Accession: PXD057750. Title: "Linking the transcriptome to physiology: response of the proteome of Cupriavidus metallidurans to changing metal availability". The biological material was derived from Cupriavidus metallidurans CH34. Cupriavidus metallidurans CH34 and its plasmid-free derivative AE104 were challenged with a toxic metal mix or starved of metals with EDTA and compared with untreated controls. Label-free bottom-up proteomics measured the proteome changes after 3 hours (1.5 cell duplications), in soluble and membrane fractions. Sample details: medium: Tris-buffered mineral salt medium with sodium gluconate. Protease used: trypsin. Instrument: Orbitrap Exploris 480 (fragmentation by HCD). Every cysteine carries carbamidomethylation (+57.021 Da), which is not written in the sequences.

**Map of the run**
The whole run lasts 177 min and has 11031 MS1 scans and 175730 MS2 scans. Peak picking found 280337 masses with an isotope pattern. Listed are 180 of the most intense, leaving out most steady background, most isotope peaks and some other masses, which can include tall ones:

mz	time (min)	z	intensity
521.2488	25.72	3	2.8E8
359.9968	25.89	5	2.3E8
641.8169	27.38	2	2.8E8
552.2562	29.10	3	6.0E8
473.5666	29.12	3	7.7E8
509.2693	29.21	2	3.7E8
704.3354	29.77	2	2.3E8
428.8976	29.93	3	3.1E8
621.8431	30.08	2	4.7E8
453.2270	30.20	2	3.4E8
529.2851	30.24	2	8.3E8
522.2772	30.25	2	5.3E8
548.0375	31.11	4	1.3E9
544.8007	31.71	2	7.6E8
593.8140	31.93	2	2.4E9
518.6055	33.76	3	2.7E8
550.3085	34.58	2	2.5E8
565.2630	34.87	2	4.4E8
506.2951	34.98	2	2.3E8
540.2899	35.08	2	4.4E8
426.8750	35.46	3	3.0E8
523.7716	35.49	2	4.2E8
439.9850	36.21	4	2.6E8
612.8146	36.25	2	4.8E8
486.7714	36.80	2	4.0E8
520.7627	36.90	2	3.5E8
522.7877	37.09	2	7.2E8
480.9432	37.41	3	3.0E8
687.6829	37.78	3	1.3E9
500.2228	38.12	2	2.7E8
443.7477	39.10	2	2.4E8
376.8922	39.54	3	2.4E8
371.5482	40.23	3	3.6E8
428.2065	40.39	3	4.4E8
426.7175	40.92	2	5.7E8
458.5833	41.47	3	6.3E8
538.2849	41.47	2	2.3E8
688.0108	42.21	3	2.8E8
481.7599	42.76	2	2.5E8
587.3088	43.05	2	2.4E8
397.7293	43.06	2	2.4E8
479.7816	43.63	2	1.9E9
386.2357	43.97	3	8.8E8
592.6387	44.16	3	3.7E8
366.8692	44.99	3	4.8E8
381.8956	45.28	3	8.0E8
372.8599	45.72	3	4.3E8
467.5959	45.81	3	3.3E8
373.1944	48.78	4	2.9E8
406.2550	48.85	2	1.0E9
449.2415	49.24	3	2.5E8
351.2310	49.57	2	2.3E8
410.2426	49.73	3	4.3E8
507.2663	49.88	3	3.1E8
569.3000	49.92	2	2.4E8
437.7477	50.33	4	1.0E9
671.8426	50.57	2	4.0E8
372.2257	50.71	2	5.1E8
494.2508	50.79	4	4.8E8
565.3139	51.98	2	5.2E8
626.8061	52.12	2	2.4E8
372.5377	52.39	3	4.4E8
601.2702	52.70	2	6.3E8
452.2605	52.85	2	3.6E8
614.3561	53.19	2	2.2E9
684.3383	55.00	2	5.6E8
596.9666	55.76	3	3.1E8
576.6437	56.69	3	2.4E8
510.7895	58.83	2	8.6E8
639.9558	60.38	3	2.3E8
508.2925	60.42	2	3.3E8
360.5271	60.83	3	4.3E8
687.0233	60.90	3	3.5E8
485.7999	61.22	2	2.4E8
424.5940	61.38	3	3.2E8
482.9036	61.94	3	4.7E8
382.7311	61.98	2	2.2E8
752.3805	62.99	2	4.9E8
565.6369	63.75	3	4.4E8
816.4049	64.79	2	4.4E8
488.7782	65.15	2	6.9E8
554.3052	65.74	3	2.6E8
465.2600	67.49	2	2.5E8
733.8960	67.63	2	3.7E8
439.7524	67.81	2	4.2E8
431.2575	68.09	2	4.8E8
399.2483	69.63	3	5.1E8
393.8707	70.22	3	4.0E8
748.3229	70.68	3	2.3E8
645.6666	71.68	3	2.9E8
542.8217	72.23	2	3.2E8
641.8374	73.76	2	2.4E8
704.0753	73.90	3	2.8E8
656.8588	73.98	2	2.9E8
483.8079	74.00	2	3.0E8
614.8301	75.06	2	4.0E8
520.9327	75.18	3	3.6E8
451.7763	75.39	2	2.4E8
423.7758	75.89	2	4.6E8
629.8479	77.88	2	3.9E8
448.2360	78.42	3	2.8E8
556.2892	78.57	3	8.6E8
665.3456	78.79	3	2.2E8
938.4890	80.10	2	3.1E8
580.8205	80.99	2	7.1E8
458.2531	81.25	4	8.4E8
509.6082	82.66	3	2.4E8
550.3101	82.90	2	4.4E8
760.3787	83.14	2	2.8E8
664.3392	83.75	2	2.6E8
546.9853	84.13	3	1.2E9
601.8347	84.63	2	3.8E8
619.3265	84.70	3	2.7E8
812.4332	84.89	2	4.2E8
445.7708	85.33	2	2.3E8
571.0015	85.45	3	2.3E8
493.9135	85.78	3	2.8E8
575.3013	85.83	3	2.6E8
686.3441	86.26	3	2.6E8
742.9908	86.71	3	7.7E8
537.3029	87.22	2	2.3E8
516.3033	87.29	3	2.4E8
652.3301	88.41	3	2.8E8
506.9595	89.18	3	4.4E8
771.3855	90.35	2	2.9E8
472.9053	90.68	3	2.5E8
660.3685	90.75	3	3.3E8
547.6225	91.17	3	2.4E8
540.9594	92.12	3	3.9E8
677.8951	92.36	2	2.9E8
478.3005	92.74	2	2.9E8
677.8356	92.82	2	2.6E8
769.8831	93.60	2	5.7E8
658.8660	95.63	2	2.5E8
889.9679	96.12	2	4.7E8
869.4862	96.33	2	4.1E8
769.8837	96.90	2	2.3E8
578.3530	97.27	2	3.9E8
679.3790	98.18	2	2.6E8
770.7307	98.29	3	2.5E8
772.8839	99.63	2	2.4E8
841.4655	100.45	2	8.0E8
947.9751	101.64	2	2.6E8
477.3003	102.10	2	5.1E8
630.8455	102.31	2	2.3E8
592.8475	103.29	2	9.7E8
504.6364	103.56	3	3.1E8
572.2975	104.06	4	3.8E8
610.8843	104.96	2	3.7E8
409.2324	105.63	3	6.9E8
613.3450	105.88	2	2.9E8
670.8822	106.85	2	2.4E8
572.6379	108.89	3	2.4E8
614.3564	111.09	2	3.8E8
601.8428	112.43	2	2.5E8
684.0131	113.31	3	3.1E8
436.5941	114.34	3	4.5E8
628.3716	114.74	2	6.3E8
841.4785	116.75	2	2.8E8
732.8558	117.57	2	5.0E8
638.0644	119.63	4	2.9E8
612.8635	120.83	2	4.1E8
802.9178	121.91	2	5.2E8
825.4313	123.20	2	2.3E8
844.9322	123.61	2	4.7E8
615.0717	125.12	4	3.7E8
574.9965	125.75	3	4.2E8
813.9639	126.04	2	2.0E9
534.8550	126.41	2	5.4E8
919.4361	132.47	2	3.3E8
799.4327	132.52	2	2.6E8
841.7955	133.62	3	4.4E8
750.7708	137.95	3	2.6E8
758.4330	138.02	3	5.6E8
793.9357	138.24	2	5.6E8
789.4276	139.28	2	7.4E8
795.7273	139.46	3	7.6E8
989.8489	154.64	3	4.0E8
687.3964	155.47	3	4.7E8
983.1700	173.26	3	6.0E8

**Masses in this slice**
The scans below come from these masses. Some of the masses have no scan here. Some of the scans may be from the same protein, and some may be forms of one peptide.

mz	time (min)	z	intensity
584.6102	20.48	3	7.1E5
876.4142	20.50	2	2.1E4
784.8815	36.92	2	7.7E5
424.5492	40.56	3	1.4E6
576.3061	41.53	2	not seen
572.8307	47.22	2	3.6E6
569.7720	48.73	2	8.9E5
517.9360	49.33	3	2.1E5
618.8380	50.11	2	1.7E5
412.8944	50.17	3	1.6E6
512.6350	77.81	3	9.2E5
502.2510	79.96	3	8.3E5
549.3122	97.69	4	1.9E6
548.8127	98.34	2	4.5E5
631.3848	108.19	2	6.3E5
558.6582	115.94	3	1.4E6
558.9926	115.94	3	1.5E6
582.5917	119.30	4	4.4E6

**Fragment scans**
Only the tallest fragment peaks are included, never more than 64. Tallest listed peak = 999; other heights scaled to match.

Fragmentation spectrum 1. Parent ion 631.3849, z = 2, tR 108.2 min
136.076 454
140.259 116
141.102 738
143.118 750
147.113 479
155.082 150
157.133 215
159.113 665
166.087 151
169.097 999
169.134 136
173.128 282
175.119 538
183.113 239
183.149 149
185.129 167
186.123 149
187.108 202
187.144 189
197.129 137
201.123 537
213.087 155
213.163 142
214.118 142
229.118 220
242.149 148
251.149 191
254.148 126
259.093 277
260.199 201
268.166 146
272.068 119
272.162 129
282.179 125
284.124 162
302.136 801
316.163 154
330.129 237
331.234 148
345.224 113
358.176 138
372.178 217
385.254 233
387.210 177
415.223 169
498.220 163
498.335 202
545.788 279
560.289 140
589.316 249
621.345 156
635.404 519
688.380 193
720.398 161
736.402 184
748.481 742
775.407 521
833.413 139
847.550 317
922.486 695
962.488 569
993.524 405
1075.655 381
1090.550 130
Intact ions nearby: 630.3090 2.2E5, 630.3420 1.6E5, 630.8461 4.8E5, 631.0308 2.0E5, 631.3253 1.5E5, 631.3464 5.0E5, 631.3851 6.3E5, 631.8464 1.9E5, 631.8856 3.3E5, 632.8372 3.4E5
Candidate: SVDLVLHLPLR
Certainty: 99%
Close rivals: none
Protein: ATP-dependent DNA helicase RecG (recG, Q1LJ61)
Peak annotations:
b2-H2O: 169.097
b3: 302.136
y6: 748.481
a2: 159.113
y1: 175.119
y5: 635.404
y9: 1075.655
y7: 847.550
y3: 385.254
y4: 498.335
b2: 187.108
b4: 415.223
b3-H2O: 284.124
Apparently also in the isolation window: GIPAFSVEEALK, charge 2, m/z 630.85; its peaks: y1 147.113, b3 268.166, y3 331.234, y5 589.316, y8 922.486, y9 993.524

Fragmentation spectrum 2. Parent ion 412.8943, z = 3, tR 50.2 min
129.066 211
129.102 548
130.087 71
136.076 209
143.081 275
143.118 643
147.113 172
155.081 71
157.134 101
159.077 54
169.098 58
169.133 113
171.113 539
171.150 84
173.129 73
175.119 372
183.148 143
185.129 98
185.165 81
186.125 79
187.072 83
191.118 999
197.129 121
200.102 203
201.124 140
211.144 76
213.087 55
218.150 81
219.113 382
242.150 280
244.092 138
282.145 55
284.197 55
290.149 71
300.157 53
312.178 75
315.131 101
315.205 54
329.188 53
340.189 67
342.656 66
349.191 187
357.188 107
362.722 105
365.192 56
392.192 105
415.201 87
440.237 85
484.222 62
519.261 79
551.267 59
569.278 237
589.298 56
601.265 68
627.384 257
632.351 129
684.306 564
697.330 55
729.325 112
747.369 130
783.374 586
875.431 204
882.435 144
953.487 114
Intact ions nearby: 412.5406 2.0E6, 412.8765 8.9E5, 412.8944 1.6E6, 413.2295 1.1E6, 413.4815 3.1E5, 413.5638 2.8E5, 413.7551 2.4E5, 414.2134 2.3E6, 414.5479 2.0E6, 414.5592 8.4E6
Candidate: LGLAVVDEQHR
Certainty: 99%
Close rivals: none
Protein: ATP-dependent DNA helicase RecG (recG, Q1LJ61)
Peak annotations:
a2: 143.118
y6: 783.374
y5: 684.306
b2: 171.113
y1: 175.119
internal-GLA: 242.150
y4: 569.278
y7: 882.435
y8: 953.487
y6++: 392.192
y3: 440.237
y2: 312.178
y5++: 342.656
y4-H2O: 551.267
b3: 284.197

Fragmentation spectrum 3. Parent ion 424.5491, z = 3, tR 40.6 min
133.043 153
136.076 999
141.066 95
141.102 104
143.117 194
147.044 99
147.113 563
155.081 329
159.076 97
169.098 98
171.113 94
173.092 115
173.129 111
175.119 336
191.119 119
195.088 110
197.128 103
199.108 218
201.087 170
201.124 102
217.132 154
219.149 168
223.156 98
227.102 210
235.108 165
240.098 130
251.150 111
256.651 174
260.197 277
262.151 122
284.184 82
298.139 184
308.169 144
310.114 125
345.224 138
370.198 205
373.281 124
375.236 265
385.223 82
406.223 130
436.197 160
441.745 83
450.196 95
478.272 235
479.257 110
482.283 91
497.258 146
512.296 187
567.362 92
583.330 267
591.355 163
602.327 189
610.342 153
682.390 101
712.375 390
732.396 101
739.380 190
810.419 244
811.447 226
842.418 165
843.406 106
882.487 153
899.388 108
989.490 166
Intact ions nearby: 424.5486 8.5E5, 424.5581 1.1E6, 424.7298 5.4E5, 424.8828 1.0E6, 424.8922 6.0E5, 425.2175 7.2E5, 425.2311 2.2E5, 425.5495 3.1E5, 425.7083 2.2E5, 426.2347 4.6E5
Candidate: YPEAVEAHLSR
Certainty: 99%
Close rivals: none
Protein: ATP-dependent DNA helicase RecG (recG, Q1LJ61)
Peak annotations:
immonium Y: 136.076
y6: 712.375
y1: 175.119
y5: 583.330
y3: 375.236
y7: 811.447
y10+++: 370.198
y4: 512.296
internal-PEA: 298.139
y4++: 256.651
y8: 882.487
y9-H2O++: 497.258
y7++: 406.223
y2: 262.151
y8++: 441.745
Apparently also in the isolation window: KGPFCDGHLLK, charge 3, m/z 424.56; its peaks: y1 147.113, y2 260.197, y3 373.281, y5 567.362, y6 682.390, y7 842.418, b8 899.388, y8 989.490

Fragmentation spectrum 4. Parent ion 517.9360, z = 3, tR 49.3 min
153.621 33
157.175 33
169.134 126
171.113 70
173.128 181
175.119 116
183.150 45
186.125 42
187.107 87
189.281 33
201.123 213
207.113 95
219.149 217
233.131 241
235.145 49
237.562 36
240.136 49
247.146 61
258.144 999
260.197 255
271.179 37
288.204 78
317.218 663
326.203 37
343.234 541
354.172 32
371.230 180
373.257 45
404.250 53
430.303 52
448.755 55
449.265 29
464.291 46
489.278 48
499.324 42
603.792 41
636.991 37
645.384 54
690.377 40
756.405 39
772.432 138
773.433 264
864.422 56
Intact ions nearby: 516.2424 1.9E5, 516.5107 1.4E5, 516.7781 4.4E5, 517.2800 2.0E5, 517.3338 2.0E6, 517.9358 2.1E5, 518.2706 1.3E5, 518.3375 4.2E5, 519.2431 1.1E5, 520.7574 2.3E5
Candidate: unassigned

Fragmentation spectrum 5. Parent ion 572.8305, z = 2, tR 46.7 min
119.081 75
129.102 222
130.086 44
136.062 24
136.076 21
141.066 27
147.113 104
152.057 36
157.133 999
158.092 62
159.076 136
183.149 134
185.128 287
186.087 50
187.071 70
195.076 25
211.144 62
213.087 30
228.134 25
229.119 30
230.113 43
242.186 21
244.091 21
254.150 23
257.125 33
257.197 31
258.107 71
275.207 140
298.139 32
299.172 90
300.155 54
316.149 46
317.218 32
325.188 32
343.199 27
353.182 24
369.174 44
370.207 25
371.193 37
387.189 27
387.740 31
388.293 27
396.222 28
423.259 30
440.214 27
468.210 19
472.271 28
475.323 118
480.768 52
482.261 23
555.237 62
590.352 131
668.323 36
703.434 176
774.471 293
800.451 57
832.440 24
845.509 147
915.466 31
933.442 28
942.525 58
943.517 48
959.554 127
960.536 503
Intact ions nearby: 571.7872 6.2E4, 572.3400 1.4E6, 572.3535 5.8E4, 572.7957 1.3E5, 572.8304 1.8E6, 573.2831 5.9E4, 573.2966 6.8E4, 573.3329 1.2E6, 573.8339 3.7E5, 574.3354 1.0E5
Candidate: no reliable match

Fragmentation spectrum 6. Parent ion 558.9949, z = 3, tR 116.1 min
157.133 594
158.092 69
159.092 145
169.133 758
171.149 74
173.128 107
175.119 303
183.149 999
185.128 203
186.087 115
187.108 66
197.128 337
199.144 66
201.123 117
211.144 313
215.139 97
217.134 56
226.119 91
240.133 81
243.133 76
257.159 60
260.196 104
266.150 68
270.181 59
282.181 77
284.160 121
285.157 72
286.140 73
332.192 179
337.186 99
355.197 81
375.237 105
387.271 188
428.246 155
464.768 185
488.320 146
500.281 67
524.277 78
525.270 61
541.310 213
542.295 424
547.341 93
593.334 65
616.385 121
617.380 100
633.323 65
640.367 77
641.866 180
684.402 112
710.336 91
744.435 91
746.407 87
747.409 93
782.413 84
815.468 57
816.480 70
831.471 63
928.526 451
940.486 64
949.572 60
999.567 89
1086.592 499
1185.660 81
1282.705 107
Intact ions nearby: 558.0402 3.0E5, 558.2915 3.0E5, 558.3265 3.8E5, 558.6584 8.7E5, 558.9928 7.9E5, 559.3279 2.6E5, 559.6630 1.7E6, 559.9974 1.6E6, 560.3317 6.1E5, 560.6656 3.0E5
Candidate: IKFDELLAQQISLR at M+1
Certainty: 90%
Close rivals: none
Protein: ATP-dependent DNA helicase RecG (recG, Q1LJ61)
Peak annotations:
y1: 175.119
y4: 488.320
y5: 616.385
b11-NH3: 1282.705
y3: 375.237
b6 13C: 747.409
y6: 744.435
b6: 746.407
y1-NH3: 158.092
b5: 633.323
y7: 815.468

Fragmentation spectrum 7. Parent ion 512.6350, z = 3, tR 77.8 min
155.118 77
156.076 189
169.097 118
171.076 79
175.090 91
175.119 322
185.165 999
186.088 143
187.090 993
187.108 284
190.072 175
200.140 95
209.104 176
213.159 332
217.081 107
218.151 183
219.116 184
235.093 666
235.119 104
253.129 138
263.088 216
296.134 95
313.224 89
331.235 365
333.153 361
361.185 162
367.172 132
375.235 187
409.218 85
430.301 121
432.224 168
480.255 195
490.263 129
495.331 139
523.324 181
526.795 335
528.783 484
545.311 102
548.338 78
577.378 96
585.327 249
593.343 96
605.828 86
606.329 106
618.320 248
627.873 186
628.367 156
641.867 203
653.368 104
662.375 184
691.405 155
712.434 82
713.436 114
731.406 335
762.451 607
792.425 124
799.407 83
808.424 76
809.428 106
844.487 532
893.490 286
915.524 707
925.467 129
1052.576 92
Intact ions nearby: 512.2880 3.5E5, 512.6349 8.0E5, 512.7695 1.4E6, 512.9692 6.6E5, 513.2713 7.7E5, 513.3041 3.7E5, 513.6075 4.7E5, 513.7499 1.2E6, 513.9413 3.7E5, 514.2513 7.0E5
Candidate: LVIGTHALIQDTVR
Certainty: 99%
Close rivals: none
Protein: ATP-dependent DNA helicase RecG (recG, Q1LJ61)
Peak annotations:
a2: 185.165
y8: 915.524
y7: 844.487
y9++: 526.795
y6: 731.406
b2: 213.159
y1: 175.119
y5: 618.320
y3: 375.235
y12++: 662.375
internal-GTHA: 367.172
y4: 490.263
y11++ 13C: 606.329
y12-H2O++: 653.368
internal-GTH: 296.134
y9: 1052.576
y11++: 605.828
internal-IGTH: 409.218

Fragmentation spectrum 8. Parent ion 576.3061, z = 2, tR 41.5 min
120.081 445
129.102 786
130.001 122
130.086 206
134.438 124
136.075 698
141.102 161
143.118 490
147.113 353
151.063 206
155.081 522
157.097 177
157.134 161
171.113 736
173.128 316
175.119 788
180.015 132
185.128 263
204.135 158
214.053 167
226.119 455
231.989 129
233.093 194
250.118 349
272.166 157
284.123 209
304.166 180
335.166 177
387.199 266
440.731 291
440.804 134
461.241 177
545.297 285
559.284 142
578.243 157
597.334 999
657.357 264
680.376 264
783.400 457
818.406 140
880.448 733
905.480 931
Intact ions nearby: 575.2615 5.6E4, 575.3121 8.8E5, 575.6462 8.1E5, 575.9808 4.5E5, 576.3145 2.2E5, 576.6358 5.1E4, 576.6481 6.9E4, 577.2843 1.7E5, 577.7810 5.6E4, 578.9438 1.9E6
Candidate: AVTPGEPLPDR
Certainty: 99%
Close rivals: none
Protein: ATP-dependent DNA helicase RecG (recG, Q1LJ61)
Peak annotations:
y5: 597.334
y1: 175.119
b2: 171.113
y8: 880.448
a2: 143.118
y7: 783.400
y8++: 440.731
y3: 387.199
internal-PGE: 284.123

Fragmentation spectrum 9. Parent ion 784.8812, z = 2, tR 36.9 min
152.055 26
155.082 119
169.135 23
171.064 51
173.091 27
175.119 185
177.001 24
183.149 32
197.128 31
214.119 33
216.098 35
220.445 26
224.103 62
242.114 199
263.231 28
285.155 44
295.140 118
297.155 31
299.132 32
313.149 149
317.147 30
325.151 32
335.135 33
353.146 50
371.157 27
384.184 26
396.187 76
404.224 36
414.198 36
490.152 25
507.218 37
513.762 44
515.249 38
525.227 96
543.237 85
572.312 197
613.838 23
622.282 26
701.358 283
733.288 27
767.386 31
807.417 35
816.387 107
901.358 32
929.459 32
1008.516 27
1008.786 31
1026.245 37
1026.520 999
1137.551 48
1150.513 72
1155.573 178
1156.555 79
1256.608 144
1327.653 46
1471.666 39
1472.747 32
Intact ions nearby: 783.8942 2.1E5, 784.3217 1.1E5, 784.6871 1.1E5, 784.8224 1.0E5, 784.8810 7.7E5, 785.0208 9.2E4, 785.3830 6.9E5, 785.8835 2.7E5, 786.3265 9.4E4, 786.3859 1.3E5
Candidate: PGSATEPIDEPASAAR
Certainty: 99%
Close rivals: none
Protein: ATP-dependent DNA helicase RecG (recG, Q1LJ61)
Peak annotations:
y10: 1026.520
y7: 701.358
b3: 242.114
y6: 572.312
y1: 175.119
y11: 1155.573
b4: 313.149
y12: 1256.608
b2: 155.082
b4-H2O: 295.140
y8: 816.387
b6-H2O: 525.227
b6: 543.237
b5-H2O: 396.187
b3-H2O: 224.103
y11-H2O: 1137.551
y13: 1327.653
a4: 285.155
y10++: 513.762
a6: 515.249
b5: 414.198
y4: 404.224
internal-GSA: 216.098
a3: 214.119
y9: 929.459
internal-GSAT: 317.147
internal-AT: 173.091
y10-H2O: 1008.516
b7-H2O: 622.282

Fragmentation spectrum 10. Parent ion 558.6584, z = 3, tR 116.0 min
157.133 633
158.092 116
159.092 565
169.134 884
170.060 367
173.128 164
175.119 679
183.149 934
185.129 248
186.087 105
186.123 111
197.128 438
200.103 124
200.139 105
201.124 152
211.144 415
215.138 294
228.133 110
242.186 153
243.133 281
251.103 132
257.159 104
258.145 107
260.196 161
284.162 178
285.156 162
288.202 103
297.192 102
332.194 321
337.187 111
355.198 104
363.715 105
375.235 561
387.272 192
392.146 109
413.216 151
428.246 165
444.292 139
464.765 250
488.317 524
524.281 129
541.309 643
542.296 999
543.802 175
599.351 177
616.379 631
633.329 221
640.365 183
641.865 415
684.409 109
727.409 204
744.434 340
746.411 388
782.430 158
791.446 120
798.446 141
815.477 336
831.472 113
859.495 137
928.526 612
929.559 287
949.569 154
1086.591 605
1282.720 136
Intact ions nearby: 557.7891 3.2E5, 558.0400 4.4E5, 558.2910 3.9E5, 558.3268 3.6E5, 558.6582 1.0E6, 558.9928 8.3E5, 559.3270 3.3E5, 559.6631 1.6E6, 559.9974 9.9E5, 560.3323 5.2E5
Candidate: IKFDELLAQQISLR
Certainty: 99%
Close rivals: none
Protein: ATP-dependent DNA helicase RecG (recG, Q1LJ61)
Peak annotations:
y1: 175.119
y5: 616.379
y3: 375.235
y4: 488.317
b11-NH3++: 641.865
b6: 746.411
y6: 744.434
y7: 815.477
b5: 633.329
y6-NH3: 727.409
y5-NH3: 599.351
b2: 242.186
y7-NH3: 798.446
b7: 859.495
b11-NH3: 1282.720
y1-NH3: 158.092
b3-H2O++: 186.123
internal-FDE: 392.146
y6-H2O++: 363.715
y2: 288.202

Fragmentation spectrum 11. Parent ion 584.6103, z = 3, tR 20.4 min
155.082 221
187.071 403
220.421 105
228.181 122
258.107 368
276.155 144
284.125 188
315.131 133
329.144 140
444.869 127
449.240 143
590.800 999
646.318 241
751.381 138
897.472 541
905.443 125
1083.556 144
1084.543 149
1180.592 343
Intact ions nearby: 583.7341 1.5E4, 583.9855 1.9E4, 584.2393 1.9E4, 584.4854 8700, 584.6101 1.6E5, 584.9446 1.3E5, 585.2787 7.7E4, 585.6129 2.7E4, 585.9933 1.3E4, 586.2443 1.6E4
Candidate: AGEADQPGEPARPAEEK
Certainty: 90%
Close rivals: none
Protein: ATP-dependent DNA helicase RecG (recG, Q1LJ61)
Peak annotations:
y11++: 590.800
y8: 897.472
internal-GE: 187.071
b3: 258.107
y11: 1180.592
y12-NH3++: 646.318
internal-PG: 155.082
internal-PGE: 284.125
y2: 276.155
y8++: 449.240
b4: 329.144
internal-ADQ: 315.131

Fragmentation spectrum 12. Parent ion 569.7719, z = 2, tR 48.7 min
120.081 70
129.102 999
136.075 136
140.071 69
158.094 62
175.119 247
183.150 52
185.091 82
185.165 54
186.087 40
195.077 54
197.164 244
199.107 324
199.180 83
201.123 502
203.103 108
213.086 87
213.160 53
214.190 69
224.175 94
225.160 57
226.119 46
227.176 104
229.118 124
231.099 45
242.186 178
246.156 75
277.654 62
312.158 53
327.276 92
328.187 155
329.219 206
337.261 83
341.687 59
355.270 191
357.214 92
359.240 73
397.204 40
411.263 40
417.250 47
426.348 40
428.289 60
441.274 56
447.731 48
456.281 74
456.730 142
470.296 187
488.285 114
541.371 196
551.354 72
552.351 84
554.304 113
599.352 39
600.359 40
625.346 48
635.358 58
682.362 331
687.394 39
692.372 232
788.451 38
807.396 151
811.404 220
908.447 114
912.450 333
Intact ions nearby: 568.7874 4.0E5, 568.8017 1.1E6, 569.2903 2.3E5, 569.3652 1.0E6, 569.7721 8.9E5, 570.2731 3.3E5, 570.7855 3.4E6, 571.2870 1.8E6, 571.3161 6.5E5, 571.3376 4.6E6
Candidate: ETTDGFEIAR
Certainty: 99%
Close rivals: none
Protein: ATP-dependent DNA helicase RecG (recG, Q1LJ61)
Peak annotations:
y1: 175.119
y6: 692.372
y7: 807.396
y4: 488.285
y8: 908.447
a2: 203.103
b2-H2O: 213.086
y2: 246.156
y3: 359.240
immonium F: 120.081
y1-NH3: 158.094
y5: 635.358
b2: 231.099

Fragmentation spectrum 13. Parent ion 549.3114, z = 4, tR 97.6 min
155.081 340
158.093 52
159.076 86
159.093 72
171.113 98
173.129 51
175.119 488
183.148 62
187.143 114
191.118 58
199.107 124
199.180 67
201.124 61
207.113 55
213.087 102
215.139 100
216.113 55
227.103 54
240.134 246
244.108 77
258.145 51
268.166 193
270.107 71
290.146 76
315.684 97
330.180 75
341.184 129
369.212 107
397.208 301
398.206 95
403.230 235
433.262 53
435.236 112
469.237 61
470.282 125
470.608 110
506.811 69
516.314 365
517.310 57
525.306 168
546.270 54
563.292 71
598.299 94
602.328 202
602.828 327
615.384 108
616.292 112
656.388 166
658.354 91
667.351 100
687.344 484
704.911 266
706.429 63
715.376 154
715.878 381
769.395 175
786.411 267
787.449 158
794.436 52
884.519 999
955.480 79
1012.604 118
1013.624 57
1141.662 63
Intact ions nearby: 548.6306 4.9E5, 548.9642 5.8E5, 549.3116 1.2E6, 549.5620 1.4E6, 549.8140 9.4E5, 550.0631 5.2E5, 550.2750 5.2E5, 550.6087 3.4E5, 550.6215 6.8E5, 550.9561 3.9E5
Candidate: no reliable match

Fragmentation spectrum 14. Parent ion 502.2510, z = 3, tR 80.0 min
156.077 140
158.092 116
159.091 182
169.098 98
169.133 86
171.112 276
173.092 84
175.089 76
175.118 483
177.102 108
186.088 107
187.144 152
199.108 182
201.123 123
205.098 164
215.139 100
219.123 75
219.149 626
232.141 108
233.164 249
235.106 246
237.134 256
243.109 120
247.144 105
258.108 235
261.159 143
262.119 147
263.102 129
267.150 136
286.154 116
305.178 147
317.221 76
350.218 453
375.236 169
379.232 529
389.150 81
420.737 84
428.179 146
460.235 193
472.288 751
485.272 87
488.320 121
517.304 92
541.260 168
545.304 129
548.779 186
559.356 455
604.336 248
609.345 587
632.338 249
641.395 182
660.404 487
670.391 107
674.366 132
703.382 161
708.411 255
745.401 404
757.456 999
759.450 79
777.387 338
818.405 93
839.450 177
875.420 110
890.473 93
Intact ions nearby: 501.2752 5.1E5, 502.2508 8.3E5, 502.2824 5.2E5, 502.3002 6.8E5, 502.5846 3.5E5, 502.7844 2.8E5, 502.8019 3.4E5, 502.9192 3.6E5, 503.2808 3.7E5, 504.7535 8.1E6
Candidate: GGFFGAEMVHPTVR
Certainty: 99%
Close rivals: none
Protein: ATP-dependent DNA helicase RecG (recG, Q1LJ61)
Peak annotations:
y4: 472.288
y5: 609.345
y1: 175.118
y6: 708.411
internal-GAE: 258.108
y10++: 548.779
y7: 839.450
y3: 375.236
y5++: 305.178
b3: 262.119
y1-NH3: 158.092
internal-GAEM: 389.150

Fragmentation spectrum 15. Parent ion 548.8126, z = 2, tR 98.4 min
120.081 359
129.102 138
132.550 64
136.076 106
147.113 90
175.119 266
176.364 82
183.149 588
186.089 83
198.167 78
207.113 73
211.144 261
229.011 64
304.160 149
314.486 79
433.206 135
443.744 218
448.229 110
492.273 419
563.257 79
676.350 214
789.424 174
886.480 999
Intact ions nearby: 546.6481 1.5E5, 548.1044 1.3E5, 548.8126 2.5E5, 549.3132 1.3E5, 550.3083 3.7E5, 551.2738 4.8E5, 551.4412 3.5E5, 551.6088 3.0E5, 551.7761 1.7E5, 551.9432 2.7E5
Candidate: LPPLIDCLR
Certainty: 99%
Close rivals: none
Protein: ATP-dependent DNA helicase RecG (recG, Q1LJ61)
Peak annotations:
y7: 886.480
a2: 183.149
y8++: 492.273
y1: 175.119
b2: 211.144
y7++: 443.744
y5: 676.350
y6: 789.424
y3: 448.229
y4: 563.257

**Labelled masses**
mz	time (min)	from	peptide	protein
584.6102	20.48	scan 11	AGEADQPGEPARPAEEK	recG
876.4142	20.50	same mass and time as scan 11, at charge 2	AGEADQPGEPARPAEEK	recG
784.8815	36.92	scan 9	PGSATEPIDEPASAAR	recG
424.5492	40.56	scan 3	YPEAVEAHLSR	recG
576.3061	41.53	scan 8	AVTPGEPLPDR	recG
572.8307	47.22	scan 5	unknown	-
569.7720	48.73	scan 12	ETTDGFEIAR	recG
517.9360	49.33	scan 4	unknown	-
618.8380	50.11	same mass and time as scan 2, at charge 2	LGLAVVDEQHR	recG
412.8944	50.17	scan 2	LGLAVVDEQHR	recG
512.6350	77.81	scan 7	LVIGTHALIQDTVR	recG
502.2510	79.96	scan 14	GGFFGAEMVHPTVR	recG
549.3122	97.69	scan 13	unknown	-
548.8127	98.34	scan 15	LPPLIDCLR	recG
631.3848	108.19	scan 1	SVDLVLHLPLR	recG
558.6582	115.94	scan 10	IKFDELLAQQISLR	recG
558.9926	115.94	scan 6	IKFDELLAQQISLR at M+1	recG
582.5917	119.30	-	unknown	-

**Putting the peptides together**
- Scans 1, 2, 3, 6, 7, 8, 9, 10, 11, 12, 14 and 15: 11 peptides of ATP-dependent DNA helicase RecG (recG, Q1LJ61). These scans cover residues 20-35, 60-70, 152-176, 223-231, 256-269, 407-420, 424-434, 447-463, 659-668 and 716-726 of its 737 residues.